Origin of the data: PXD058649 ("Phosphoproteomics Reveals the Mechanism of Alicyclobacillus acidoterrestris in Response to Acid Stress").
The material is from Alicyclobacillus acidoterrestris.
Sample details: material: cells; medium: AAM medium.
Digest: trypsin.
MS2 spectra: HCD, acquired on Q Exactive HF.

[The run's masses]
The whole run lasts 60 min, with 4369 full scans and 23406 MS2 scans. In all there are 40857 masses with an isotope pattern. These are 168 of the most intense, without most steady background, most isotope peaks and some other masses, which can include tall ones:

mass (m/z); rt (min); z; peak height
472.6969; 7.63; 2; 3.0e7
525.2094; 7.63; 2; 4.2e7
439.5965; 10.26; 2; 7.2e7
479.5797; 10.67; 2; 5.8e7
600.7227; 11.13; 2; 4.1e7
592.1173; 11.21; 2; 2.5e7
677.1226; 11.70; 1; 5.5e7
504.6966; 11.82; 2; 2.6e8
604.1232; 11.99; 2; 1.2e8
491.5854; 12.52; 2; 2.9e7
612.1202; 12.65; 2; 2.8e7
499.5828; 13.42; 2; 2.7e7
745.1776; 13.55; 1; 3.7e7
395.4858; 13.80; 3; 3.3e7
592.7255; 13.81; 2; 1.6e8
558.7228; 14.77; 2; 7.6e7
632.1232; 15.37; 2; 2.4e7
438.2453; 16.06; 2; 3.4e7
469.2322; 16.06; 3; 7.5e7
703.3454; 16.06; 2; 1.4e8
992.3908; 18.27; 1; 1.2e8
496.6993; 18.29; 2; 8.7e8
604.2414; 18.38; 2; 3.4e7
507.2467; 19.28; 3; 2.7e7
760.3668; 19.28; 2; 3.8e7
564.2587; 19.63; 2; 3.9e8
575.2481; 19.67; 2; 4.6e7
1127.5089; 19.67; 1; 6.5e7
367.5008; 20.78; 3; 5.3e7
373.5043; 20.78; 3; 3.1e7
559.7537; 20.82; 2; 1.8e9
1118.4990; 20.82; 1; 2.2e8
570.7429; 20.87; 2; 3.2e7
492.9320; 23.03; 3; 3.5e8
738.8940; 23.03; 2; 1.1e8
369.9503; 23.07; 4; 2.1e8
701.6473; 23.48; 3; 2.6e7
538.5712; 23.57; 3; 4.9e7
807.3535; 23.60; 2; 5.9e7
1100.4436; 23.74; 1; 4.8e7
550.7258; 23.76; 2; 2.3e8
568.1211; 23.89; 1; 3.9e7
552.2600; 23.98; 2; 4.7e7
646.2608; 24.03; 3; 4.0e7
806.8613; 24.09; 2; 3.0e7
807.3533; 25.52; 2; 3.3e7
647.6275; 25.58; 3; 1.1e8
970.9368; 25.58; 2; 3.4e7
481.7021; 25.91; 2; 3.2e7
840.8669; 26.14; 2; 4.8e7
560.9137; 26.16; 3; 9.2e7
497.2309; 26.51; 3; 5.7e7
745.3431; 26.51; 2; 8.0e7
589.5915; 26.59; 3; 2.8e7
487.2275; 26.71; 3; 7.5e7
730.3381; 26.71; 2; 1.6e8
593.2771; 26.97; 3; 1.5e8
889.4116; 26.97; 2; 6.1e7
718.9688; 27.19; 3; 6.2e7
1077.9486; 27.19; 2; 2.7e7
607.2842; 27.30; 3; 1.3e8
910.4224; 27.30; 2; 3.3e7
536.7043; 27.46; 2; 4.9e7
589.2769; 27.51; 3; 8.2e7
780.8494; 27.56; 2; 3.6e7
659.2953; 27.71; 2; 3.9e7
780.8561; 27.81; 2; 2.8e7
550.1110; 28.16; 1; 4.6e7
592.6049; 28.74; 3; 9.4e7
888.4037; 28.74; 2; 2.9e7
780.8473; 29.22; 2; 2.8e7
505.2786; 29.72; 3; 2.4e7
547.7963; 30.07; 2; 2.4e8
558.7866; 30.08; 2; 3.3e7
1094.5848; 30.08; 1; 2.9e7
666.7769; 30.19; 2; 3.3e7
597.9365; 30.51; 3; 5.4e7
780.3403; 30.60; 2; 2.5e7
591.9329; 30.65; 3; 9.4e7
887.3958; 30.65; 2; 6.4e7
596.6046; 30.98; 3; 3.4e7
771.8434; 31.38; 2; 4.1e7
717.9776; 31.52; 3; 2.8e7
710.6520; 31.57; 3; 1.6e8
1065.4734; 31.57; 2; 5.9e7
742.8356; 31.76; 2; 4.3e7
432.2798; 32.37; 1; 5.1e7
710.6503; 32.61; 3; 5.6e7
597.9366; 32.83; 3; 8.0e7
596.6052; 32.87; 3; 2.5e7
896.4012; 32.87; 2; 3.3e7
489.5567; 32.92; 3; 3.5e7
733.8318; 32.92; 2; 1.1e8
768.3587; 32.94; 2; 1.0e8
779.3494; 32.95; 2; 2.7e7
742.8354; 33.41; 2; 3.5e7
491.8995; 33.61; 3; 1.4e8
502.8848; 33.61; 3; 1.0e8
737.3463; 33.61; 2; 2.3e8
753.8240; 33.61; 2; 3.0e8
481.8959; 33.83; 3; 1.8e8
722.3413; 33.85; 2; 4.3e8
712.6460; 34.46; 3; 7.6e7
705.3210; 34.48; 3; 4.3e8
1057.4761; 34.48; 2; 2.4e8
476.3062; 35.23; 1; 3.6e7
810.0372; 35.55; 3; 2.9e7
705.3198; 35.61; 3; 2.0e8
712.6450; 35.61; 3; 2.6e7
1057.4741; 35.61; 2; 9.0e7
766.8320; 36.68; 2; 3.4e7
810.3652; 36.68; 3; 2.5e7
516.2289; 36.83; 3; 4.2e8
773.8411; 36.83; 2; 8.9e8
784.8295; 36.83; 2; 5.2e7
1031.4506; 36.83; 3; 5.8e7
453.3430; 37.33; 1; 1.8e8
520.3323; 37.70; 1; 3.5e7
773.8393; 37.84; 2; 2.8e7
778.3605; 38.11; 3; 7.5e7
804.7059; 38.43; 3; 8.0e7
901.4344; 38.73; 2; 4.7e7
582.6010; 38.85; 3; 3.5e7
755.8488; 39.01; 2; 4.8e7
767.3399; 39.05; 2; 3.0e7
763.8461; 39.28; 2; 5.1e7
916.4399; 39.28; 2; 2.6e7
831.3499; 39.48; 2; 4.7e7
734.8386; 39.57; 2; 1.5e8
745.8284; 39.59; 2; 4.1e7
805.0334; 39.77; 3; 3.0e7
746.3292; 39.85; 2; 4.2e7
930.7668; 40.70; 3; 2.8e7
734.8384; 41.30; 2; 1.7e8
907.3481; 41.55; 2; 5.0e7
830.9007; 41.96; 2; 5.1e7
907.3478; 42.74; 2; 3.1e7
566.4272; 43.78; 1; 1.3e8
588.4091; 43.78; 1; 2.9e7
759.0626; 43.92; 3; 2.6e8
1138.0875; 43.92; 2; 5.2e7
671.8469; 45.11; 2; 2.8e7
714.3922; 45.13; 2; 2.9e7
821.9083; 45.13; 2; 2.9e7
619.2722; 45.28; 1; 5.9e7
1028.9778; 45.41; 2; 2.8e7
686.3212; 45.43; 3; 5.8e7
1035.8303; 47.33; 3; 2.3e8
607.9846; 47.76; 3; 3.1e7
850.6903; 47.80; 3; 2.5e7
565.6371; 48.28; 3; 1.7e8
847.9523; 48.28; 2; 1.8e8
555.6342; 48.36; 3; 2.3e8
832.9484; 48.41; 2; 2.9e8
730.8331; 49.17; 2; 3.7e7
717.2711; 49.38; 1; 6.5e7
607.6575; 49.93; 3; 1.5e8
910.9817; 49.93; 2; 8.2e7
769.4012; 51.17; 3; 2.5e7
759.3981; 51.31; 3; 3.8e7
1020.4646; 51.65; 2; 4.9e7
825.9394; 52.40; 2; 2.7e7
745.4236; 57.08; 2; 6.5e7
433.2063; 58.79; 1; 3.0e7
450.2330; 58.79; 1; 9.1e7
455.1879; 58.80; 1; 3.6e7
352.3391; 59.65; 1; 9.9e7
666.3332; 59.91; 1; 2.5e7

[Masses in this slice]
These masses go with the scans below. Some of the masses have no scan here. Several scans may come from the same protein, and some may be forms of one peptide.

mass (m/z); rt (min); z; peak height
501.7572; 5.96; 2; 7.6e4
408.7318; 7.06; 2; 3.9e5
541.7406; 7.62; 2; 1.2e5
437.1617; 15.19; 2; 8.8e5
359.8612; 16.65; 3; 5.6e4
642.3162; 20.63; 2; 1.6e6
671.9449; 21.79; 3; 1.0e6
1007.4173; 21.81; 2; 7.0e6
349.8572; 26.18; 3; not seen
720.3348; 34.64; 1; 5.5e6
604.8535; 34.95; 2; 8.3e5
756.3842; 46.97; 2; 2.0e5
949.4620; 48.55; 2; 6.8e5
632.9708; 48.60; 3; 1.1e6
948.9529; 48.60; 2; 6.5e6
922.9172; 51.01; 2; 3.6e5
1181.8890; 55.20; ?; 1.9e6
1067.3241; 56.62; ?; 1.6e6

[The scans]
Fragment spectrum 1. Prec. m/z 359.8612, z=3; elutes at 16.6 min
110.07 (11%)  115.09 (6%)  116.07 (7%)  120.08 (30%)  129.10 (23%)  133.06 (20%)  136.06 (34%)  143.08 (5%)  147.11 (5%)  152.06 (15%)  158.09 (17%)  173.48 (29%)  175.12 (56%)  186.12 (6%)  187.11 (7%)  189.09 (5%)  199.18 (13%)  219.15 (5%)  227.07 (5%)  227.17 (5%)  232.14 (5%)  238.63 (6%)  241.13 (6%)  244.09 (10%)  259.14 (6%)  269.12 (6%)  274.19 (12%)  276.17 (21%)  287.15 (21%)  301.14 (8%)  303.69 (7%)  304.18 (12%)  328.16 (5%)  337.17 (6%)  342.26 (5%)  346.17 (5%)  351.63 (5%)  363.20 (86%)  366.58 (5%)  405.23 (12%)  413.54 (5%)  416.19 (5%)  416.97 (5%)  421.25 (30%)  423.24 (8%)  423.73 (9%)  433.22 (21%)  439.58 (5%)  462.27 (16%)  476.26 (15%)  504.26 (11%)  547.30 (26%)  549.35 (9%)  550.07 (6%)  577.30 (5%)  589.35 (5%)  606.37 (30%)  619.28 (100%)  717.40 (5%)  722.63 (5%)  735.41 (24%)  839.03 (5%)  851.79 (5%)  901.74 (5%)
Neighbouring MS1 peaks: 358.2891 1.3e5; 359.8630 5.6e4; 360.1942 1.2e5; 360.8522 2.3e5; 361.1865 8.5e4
Plausible peptides:
#1 VDQEGKFVR (near certain)
Source protein: Elongation factor G (fusA, T0BZT0)
Peak labels:
* 120.08 = imm. F
* 158.09 = y1-NH3
* 175.12 = y1
* 187.11 = a2
* 274.19 = y2
* 303.69 = y5 2+
* 421.25 = y3
* 423.24 = y7-H2O 2+
* 423.73 = y7-NH3 2+
* 549.35 = y4
* 589.35 = y5-NH3
* 606.37 = y5
* 717.40 = y6-H2O
* 735.41 = y6

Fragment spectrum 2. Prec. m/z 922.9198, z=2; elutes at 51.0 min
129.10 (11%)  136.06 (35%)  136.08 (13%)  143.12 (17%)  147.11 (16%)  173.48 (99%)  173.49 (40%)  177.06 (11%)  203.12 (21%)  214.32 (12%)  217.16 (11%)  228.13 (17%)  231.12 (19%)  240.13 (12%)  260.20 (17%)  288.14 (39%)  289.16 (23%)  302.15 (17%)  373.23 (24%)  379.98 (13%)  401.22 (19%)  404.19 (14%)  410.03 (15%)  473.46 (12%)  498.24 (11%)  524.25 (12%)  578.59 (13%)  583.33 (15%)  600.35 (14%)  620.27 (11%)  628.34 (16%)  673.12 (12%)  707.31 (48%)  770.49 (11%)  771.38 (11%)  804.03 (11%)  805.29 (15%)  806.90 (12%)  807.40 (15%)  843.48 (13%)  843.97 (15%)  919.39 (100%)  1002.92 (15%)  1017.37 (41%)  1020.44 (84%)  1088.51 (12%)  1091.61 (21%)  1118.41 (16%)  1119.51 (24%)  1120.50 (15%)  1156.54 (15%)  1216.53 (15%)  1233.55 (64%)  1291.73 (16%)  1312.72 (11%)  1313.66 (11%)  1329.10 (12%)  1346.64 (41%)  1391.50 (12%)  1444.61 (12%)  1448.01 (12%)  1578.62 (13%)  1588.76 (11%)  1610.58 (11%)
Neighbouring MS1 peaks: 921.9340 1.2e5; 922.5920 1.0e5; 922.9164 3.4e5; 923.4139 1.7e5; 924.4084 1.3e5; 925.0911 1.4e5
Plausible peptides:
#1 VMGILNVTPDSFS[+79.9663]DGGR (very likely)
#2 VMGILNVTPDS[+79.9663]FSDGGR (long shot)
The peaks do not settle the modification site.
Source protein: Dihydropteroate synthase (folP, A0A9E6ZHX8)
Peak labels for the leading candidate:
* 203.12 = a2
* 228.13 = internal LN
* 231.12 = b2
* 288.14 = b3
* 289.16 = y3
* 302.15 = internal MGI
* 373.23 = a4
* 401.22 = b4
* 404.19 = y4
* 600.35 = a6
* 620.27 = y6-H3PO4
* 628.34 = b6
* 707.31 = y7-H3PO4
* 805.29 = y7
* 919.39 = y9-H3PO4
* 1017.37 = y9
* 1020.44 = y10-H3PO4
* 1118.41 = y10
* 1119.51 = y11-H3PO4
* 1233.55 = y12-H3PO4
* 1346.64 = y13-H3PO4
* 1444.61 = y13

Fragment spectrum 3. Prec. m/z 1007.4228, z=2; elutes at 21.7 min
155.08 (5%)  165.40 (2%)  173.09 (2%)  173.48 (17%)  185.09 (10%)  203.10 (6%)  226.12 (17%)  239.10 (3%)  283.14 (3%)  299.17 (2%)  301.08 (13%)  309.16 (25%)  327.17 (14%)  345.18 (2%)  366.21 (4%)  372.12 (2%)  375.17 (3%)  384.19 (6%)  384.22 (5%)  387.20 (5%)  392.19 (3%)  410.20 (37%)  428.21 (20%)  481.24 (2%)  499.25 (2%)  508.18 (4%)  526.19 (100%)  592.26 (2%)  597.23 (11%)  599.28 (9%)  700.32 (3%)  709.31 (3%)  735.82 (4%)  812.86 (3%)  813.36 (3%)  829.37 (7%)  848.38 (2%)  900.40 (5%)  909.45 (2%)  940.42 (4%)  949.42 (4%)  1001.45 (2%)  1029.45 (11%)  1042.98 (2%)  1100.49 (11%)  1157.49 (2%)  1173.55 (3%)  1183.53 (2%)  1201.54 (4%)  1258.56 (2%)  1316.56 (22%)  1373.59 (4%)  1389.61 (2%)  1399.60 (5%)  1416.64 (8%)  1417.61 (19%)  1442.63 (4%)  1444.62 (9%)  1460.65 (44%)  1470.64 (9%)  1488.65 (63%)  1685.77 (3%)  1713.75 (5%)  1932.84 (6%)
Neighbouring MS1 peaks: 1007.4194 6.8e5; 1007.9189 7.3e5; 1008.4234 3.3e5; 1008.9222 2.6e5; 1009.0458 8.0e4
Plausible peptides:
#1 TERPDTEAEATDTAPGAT[+79.9663]T (likely)
#2 TERPDTEAEATDTAPGATT[+79.9663] (long shot)
The peaks do not settle the modification site.
Source protein: Lysine--tRNA ligase (lysS, T0CAM0)
Peak labels for the leading candidate:
* 155.08 = internal PG
* 173.09 = internal AT
* 203.10 = a2
* 226.12 = internal APG
* 301.08 = y2
* 327.17 = internal TAPG
* 372.12 = y3
* 387.20 = b3
* 428.21 = y5-H3PO4
* 499.25 = y6-H3PO4
* 508.18 = y5-H2O
* 526.19 = y5
* 592.26 = b11-H2O 2+
* 597.23 = y6
* 599.28 = b5
* 700.32 = b6
* 709.31 = b13 2+
* 735.82 = b14-H2O 2+
* 812.86 = b16-H2O 2+
* 813.36 = b16-H2O 2+ iso1
* 829.37 = b7
* 848.38 = b17-H2O 2+
* 900.40 = b8
* 1001.45 = a9
* 1029.45 = b9
* 1100.49 = b10
* 1183.53 = b11-H2O
* 1201.54 = b11
* 1316.56 = b12
* 1389.61 = a13
* 1399.60 = b13-H2O
* 1417.61 = b13
* 1460.65 = a14
* 1470.64 = b14-H2O
* 1488.65 = b14
* 1685.77 = y17-H3PO4
* 1713.75 = b17

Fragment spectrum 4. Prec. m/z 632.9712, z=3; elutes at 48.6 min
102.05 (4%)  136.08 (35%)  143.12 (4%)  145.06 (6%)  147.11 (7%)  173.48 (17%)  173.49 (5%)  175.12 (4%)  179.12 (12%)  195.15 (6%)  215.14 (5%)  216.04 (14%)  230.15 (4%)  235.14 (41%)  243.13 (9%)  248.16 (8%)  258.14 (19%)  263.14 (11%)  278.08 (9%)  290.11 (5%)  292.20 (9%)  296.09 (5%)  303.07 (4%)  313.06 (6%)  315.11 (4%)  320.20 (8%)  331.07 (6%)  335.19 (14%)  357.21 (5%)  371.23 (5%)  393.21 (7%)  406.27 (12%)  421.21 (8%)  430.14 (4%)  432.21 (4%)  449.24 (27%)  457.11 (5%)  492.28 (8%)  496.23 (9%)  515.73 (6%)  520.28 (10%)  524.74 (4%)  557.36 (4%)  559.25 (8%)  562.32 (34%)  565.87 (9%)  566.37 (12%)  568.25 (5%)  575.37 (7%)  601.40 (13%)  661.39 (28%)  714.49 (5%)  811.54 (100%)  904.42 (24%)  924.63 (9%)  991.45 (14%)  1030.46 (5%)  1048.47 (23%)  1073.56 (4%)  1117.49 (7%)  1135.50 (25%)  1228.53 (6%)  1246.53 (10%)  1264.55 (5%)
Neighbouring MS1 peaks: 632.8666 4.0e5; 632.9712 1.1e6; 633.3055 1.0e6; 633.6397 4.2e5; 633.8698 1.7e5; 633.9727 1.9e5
Plausible peptides:
#1 VYSGILESGSY[+79.9663]VLNSTK (near certain)
Source protein: Elongation factor G (fusA, T0BZT0)
Peak labels:
* 102.05 = imm. E
* 136.08 = imm. Y
* 145.06 = internal SG
* 147.11 = y1
* 215.14 = internal LE-CO
* 216.04 = imm. Y(ph)
* 230.15 = y2-H2O
* 235.14 = a2
* 243.13 = internal LE
* 248.16 = y2
* 258.14 = internal SGI
* 263.14 = b2
* 303.07 = internal SY[+79.9663]-CO
* 313.06 = internal SY[+79.9663]-H2O
* 331.07 = internal SY[+79.9663]
* 335.19 = y3
* 371.23 = internal SGIL
* 421.21 = internal YSGI
* 430.14 = internal SY[+79.9663]V
* 432.21 = y4-NH3
* 449.24 = y4
* 492.28 = a5
* 496.23 = y8 2+
* 515.73 = y9-H2O 2+
* 520.28 = b5
* 524.74 = y9 2+
* 559.25 = y10-H2O 2+
* 562.32 = y5
* 568.25 = y10 2+
* 661.39 = y6
* 904.42 = y7
* 991.45 = y8
* 1030.46 = y9-H2O
* 1048.47 = y9
* 1117.49 = y10-H2O
* 1135.50 = y10
* 1246.53 = y11-H2O
* 1264.55 = y11

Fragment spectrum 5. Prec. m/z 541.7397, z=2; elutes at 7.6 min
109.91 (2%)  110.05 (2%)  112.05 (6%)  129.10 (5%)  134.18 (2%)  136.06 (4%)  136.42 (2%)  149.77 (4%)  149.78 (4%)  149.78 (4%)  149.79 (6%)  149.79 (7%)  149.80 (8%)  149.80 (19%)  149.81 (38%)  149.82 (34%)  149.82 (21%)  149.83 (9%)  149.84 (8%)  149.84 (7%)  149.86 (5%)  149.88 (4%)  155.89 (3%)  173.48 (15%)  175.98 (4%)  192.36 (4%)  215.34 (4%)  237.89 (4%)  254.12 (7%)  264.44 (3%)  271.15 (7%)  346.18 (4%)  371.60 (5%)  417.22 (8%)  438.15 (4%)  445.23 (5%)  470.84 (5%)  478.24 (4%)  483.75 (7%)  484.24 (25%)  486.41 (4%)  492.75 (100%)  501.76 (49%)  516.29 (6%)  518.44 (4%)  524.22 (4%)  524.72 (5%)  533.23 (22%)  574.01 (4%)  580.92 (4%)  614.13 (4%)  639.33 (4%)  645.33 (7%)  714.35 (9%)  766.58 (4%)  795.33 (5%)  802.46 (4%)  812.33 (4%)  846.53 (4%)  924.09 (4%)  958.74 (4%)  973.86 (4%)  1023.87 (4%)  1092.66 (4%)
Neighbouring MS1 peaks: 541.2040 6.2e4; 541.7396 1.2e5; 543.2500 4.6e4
Plausible peptides:
#1 NRS[+79.9663]EVAGGGR (near certain)
Source protein: Large ribosomal subunit protein uL4 (rplD, T0BPG0)
Peak labels:
* 254.12 = b2-NH3
* 271.15 = b2
* 346.18 = y4
* 417.22 = y5
* 438.15 = b3
* 492.75 = prec-H3PO4 2+
* 516.29 = y6
* 533.23 = prec-NH3 2+
* 639.33 = b6-H3PO4
* 645.33 = y7
* 714.35 = y8-H3PO4
* 812.33 = y8

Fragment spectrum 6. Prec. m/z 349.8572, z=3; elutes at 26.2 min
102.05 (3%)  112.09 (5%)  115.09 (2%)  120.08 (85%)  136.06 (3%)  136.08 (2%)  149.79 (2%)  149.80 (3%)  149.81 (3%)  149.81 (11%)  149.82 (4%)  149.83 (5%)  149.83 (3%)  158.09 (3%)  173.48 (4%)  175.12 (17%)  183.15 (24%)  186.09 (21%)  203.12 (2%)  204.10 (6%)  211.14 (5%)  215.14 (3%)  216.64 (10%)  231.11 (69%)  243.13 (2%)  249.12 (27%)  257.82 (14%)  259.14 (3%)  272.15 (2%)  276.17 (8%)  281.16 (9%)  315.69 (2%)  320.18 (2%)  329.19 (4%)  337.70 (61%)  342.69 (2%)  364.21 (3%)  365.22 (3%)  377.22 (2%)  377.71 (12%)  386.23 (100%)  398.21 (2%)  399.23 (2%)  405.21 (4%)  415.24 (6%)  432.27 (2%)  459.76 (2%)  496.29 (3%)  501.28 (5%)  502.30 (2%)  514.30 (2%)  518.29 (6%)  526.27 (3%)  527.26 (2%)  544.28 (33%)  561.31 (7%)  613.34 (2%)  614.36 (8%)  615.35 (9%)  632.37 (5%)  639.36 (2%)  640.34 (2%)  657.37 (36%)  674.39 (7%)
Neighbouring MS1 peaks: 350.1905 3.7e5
Plausible peptides:
#1 EFPLERTR (near certain)
Source protein: Elongation factor G (fusA, T0BZT0)
Peak labels:
* 102.05 = a1
* 112.09 = imm. R-NH3
* 120.08 = imm. F
* 158.09 = y1-NH3
* 175.12 = y1
* 183.15 = internal PL-CO
* 211.14 = internal PL
* 215.14 = internal LE-CO
* 216.64 = y3 2+
* 243.13 = internal LE
* 249.12 = a2
* 257.82 = y6 3+
* 259.14 = y2-NH3
* 272.15 = y4-H2O 2+
* 276.17 = y2
* 281.16 = y4 2+
* 329.19 = y5-NH3 2+
* 337.70 = y5 2+
* 377.22 = y6-H2O 2+
* 377.71 = y6-NH3 2+
* 386.23 = y6 2+
* 399.23 = internal LER
* 415.24 = y3-NH3
* 432.27 = y3
* 459.76 = y7 2+
* 496.29 = internal PLER
* 544.28 = y4-NH3
* 561.31 = y4
* 657.37 = y5-NH3
* 674.39 = y5

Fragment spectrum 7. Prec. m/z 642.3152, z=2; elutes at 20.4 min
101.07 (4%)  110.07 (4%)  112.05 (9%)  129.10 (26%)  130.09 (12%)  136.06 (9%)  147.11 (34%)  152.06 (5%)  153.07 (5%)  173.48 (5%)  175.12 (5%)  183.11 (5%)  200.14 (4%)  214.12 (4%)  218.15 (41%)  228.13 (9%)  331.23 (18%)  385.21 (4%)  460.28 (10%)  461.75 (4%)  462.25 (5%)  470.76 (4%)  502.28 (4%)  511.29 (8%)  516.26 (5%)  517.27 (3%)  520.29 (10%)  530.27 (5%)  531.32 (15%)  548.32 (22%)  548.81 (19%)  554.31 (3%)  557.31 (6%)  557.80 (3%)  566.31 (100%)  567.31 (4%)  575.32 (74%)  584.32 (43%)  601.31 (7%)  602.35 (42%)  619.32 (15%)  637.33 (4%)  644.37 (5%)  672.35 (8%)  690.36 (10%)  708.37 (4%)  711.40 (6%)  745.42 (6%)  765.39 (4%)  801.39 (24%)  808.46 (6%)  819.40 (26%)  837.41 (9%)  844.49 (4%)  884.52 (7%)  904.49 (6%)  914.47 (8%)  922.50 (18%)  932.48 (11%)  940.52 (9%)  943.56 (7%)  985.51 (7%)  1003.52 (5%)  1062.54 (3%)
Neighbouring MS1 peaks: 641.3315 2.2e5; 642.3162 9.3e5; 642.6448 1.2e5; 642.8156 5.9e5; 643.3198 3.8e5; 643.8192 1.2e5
Plausible peptides:
#1 KAT[+79.9663]GAVDLTEAK (long shot)
#2 KATGAVDLT[+79.9663]EAK (long shot)
The peaks do not settle the modification site.
Source protein: Electron transfer flavoprotein subunit alpha/FixB family protein (K1I37_07775, T0D4G4), if the peptide is right
Peak labels for the leading candidate:
* 129.10 = y1-H2O
* 130.09 = y1-NH3
* 147.11 = y1
* 183.11 = b2-NH3
* 200.14 = b2
* 218.15 = y2

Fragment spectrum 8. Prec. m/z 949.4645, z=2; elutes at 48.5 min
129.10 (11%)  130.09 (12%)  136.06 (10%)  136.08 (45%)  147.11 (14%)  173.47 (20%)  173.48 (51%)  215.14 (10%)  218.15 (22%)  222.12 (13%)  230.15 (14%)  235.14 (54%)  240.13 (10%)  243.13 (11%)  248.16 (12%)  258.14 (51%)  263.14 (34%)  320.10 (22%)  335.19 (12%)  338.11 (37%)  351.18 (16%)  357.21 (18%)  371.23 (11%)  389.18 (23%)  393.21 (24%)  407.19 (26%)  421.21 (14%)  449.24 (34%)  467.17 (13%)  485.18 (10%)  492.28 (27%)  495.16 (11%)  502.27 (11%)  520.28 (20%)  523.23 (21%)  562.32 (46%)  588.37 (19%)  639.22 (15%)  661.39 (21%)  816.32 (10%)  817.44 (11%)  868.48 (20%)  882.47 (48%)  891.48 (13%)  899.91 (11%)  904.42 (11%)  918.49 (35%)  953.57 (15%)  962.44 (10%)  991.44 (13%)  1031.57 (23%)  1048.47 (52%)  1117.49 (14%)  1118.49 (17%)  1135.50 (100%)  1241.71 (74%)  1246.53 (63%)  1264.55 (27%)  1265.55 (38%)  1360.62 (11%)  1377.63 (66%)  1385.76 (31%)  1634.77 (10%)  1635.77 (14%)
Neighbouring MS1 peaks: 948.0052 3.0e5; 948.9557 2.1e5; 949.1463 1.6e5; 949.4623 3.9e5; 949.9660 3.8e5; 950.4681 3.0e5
Plausible peptides:
#1 VYSGILESGSY[+79.9663]VLNSTK picked at isotope +1 (very likely)
Source protein: Elongation factor G (fusA, T0BZT0)
Peak labels:
* 129.10 = y1-H2O
* 130.09 = y1-NH3
* 136.08 = imm. Y
* 147.11 = y1
* 215.14 = internal LE-CO
* 230.15 = y2-H2O
* 235.14 = a2
* 240.13 = internal SGI-H2O
* 243.13 = internal LE
* 248.16 = y2
* 258.14 = internal SGI
* 263.14 = b2
* 335.19 = y3
* 371.23 = internal SGIL
* 389.18 = b4-H2O
* 407.19 = b4
* 421.21 = internal YSGI
* 449.24 = y4
* 492.28 = a5
* 502.27 = b5-H2O
* 520.28 = b5
* 562.32 = y5
* 661.39 = y6
* 904.42 = y7
* 991.44 = y8
* 1048.47 = y9
* 1117.49 = y10-H2O
* 1118.49 = y10-H2O iso1
* 1135.50 = y10
* 1246.53 = y11-H2O
* 1264.55 = y11
* 1265.55 = y11 iso1
* 1377.63 = y12
* 1634.77 = y15
* 1635.77 = y15 iso1

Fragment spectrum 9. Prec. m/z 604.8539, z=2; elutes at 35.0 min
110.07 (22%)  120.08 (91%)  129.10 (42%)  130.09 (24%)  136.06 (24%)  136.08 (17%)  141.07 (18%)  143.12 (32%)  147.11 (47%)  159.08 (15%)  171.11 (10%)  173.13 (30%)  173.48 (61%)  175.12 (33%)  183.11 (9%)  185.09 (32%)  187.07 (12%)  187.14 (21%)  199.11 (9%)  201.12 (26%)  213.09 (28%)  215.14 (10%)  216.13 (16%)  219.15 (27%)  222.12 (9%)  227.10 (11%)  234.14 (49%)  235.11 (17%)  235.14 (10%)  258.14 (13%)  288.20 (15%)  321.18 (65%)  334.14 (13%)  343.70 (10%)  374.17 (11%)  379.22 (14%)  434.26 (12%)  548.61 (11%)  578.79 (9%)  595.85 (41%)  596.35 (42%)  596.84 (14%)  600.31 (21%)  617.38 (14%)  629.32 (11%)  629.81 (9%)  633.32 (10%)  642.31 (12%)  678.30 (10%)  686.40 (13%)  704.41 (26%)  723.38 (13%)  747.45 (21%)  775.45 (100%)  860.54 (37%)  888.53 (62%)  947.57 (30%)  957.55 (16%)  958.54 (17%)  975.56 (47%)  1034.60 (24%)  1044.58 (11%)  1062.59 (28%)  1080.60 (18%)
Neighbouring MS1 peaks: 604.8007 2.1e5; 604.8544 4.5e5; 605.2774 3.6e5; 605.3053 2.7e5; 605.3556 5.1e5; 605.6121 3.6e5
Plausible peptides:
#1 RLALYSALSSK (near certain)
Source protein: Large ribosomal subunit protein uL4 (rplD, T0BPG0)
Peak labels:
* 129.10 = y1-H2O
* 130.09 = y1-NH3
* 136.08 = imm. Y
* 141.07 = internal SA-H2O
* 147.11 = y1
* 159.08 = internal SA
* 173.13 = internal LS-CO
* 183.11 = internal LS-H2O
* 201.12 = internal LS
* 216.13 = y2-H2O
* 234.14 = y2
* 321.18 = y3
* 343.70 = b6-H2O 2+
* 379.22 = b7-H2O 2+
* 434.26 = y4
* 595.85 = prec-H2O 2+
* 596.35 = prec-H2O 2+ iso1
* 617.38 = b5
* 686.40 = b6-H2O
* 704.41 = b6
* 747.45 = a7
* 775.45 = b7
* 860.54 = a8
* 888.53 = b8
* 947.57 = a9
* 957.55 = b9-H2O
* 958.54 = b9-NH3
* 975.56 = b9
* 1034.60 = a10
* 1044.58 = b10-H2O
* 1062.59 = b10

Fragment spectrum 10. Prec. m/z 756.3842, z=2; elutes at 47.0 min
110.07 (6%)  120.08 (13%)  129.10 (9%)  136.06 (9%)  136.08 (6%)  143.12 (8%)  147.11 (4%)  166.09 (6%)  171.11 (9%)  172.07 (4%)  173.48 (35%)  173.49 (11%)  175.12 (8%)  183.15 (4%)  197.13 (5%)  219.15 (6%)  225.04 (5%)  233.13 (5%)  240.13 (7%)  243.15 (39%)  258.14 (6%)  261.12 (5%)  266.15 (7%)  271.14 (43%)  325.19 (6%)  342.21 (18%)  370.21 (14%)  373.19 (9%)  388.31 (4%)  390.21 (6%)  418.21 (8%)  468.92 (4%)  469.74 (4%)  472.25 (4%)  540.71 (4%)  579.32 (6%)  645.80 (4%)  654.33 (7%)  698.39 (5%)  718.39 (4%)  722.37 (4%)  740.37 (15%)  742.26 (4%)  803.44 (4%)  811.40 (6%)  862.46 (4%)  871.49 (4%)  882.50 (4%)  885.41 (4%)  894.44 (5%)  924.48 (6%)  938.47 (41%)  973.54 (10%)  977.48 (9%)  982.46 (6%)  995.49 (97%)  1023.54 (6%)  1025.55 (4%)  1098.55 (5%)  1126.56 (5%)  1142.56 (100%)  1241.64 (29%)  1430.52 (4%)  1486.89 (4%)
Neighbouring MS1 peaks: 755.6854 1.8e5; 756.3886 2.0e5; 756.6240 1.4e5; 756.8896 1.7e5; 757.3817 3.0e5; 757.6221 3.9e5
Plausible peptides:
#1 GGGVVFGPTPRSYAF (near certain)
Source protein: Large ribosomal subunit protein uL4 (rplD, T0BPG0)
Peak labels:
* 120.08 = imm. F
* 136.08 = imm. Y
* 166.09 = y1
* 172.07 = b3
* 243.15 = a4
* 271.14 = b4
* 342.21 = a5
* 370.21 = b5
* 469.74 = y8 2+
* 740.37 = y6
* 938.47 = y8
* 977.48 = y9-H2O
* 995.49 = y9
* 1025.55 = b11
* 1142.56 = y10
* 1241.64 = y11

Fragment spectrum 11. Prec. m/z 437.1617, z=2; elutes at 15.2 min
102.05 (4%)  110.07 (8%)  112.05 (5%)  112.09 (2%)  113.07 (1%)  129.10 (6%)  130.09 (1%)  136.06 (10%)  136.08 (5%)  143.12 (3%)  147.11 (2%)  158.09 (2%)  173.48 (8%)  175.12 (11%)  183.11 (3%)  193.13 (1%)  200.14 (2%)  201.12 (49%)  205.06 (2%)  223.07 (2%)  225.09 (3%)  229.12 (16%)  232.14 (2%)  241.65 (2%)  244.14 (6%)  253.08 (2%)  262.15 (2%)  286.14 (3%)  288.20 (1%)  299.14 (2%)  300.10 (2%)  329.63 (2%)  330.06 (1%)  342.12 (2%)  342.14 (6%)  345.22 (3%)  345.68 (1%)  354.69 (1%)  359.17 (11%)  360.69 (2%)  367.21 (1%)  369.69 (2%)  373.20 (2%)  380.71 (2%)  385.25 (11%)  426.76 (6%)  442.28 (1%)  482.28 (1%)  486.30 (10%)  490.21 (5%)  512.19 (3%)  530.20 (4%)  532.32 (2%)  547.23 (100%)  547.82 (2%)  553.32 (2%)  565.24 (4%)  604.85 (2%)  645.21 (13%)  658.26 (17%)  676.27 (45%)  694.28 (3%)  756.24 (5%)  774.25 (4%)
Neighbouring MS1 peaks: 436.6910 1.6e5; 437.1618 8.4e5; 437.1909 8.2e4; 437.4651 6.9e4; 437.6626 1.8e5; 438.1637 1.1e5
Plausible peptides:
#1 VEGMDS[+79.9663]R (near certain)
Source protein: Elongation factor G (fusA, T0BZT0)
Peak labels:
* 102.05 = imm. E
* 112.09 = imm. R-NH3
* 158.09 = y1-NH3
* 175.12 = y1
* 201.12 = a2
* 229.12 = b2
* 244.14 = y2-H3PO4
* 286.14 = b3
* 342.12 = y2
* 359.17 = y3-H3PO4
* 490.21 = y4-H3PO4
* 547.23 = y5-H3PO4
* 645.21 = y5
* 676.27 = y6-H3PO4
* 756.24 = y6-H2O
* 774.25 = y6

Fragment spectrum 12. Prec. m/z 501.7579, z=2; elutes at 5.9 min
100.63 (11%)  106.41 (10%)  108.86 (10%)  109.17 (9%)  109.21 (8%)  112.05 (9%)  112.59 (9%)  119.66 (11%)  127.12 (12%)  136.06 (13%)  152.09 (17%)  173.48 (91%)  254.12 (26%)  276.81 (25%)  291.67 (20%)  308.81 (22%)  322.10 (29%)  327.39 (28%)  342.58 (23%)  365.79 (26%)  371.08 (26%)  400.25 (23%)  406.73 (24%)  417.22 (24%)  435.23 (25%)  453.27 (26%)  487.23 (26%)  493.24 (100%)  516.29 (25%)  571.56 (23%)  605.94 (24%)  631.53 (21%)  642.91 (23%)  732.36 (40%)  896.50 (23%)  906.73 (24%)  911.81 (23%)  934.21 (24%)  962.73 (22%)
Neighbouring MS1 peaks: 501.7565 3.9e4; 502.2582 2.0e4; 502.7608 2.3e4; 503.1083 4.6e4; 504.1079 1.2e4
Compared with scan 5, this peptide measures about 79.96 Da lighter. Shared peaks include that scan's y5 and y6. Moved by the same mass: that scan's y8 to 732.36.
Plausible peptides:
#1 NRSEVAGGGR (very likely)
Source protein: Large ribosomal subunit protein uL4 (rplD, T0BPG0)
Peak labels:
* 254.12 = b2-NH3
* 417.22 = y5
* 487.23 = b4
* 493.24 = prec-NH3 2+
* 516.29 = y6
* 732.36 = y8

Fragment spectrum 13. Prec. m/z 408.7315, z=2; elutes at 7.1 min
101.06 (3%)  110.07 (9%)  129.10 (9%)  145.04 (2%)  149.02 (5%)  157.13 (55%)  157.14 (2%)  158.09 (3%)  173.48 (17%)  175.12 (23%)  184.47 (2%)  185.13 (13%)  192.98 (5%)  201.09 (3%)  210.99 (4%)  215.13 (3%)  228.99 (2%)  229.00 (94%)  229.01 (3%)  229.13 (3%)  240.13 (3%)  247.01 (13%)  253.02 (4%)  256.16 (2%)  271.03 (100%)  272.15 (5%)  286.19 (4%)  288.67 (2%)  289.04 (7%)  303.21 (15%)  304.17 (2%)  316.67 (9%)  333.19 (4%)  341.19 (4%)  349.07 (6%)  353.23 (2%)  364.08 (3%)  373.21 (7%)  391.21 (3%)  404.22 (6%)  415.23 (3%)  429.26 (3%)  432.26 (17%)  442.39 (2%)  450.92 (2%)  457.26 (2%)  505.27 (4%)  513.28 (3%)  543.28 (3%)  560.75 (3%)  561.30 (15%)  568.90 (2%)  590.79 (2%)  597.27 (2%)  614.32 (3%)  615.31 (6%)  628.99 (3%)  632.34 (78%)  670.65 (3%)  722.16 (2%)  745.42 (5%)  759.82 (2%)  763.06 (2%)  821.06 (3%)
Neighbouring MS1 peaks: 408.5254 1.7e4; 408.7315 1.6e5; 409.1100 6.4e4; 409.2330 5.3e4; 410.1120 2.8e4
Plausible peptides:
#1 ALAEEKR (near certain)
Source protein: Elongation factor G (fusA, T0BZT0)
Peak labels:
* 157.13 = a2
* 158.09 = y1-NH3
* 175.12 = y1
* 185.13 = b2
* 201.09 = internal AE
* 256.16 = b3
* 272.15 = y4-H2O 2+
* 286.19 = y2-NH3
* 303.21 = y2
* 316.67 = y5 2+
* 373.21 = y6 2+
* 415.23 = y3-NH3
* 432.26 = y3
* 543.28 = y4-H2O
* 561.30 = y4
* 614.32 = y5-H2O
* 615.31 = y5-NH3
* 632.34 = y5
* 745.42 = y6

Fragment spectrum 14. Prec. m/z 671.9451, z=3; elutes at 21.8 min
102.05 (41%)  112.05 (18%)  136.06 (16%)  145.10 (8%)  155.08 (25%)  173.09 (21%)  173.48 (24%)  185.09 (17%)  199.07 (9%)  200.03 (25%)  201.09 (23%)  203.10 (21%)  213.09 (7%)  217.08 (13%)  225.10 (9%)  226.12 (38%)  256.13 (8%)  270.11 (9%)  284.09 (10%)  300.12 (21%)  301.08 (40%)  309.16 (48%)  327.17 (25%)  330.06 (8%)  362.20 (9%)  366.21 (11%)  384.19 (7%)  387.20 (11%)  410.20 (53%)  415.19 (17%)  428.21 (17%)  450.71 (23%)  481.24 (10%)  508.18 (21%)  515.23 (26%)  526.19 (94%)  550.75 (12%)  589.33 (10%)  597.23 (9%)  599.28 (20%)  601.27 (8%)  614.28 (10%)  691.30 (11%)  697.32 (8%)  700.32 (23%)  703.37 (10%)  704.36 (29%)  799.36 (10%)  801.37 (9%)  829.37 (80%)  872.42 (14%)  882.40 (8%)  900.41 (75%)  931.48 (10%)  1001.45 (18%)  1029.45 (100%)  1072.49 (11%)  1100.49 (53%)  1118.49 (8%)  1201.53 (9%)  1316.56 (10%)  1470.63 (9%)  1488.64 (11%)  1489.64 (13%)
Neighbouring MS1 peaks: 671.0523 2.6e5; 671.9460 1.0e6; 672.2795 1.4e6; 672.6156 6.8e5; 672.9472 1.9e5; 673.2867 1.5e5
Plausible peptides:
#1 TERPDTEAEATDTAPGATT[+79.9663] (likely)
#2 TERPDTEAEATDTAPGAT[+79.9663]T (long shot)
The peaks do not settle the modification site.
Source protein: Lysine--tRNA ligase (lysS, T0CAM0)
Peak labels for the leading candidate:
* 102.05 = y1-H3PO4
* 145.10 = internal AT-CO
* 155.08 = internal PG
* 173.09 = internal AT
* 199.07 = internal DT-H2O
* 200.03 = y1
* 201.09 = internal EA
* 203.10 = a2
* 213.09 = b2-H2O
* 217.08 = internal DT
* 226.12 = internal APG
* 301.08 = y2
* 327.17 = internal TAPG
* 387.20 = b3
* 415.19 = b7 2+
* 428.21 = y5-H3PO4
* 450.71 = b8 2+
* 508.18 = y5-H2O
* 515.23 = b9 2+
* 526.19 = y5
* 550.75 = b10 2+
* 597.23 = y6
* 599.28 = b5
* 601.27 = b11 2+
* 700.32 = b6
* 801.37 = a7
* 829.37 = b7
* 872.42 = a8
* 882.40 = b8-H2O
* 900.41 = b8
* 1001.45 = a9
* 1029.45 = b9
* 1072.49 = a10
* 1100.49 = b10
* 1201.53 = b11
* 1316.56 = b12
* 1470.63 = b14-H2O
* 1488.64 = b14
* 1489.64 = b14 iso1

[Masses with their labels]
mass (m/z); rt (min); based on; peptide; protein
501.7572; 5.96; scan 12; NRSEVAGGGR; rplD
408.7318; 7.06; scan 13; ALAEEKR; fusA
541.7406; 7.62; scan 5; NRS[+79.9663]EVAGGGR; rplD
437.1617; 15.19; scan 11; VEGMDS[+79.9663]R; fusA
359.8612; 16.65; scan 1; VDQEGKFVR; fusA
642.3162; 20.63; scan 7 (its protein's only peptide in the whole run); KAT[+79.9663]GAVDLTEAK (only a guess); Electron transfer flavoprotein subunit alpha/FixB family protein (T0D4G4), if the peptide is right (rests on one peptide)
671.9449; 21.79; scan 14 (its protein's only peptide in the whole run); TERPDTEAEATDTAPGATT[+79.9663] (site uncertain); lysS (rests on one peptide)
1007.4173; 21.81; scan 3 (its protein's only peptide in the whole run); TERPDTEAEATDTAPGAT[+79.9663]T (site uncertain); lysS (rests on one peptide)
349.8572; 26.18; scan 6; EFPLERTR; fusA
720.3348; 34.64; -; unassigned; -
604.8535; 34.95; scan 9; RLALYSALSSK; rplD
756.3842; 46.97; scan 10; GGGVVFGPTPRSYAF; rplD
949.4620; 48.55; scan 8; VYSGILESGSY[+79.9663]VLNSTK picked at isotope +1; fusA
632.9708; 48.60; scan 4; VYSGILESGSY[+79.9663]VLNSTK; fusA
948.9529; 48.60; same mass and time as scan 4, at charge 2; VYSGILESGSY[+79.9663]VLNSTK; fusA
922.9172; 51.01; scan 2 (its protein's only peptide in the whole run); VMGILNVTPDSFS[+79.9663]DGGR (site uncertain); folP (rests on one peptide)
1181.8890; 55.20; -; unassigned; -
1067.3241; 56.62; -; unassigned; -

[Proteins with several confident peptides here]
- Scans 1, 4, 6, 8, 11 and 13: 5 peptides of Elongation factor G (fusA, T0BZT0). These scans cover residues 4-11, 205-211, 328-344, 488-496 and 628-634 of its 691 residues.
- Scans 5, 9, 10 and 12: 3 peptides of Large ribosomal subunit protein uL4 (rplD, T0BPG0). These scans cover residues 53-62, 85-99 and 107-117 of its 206 residues.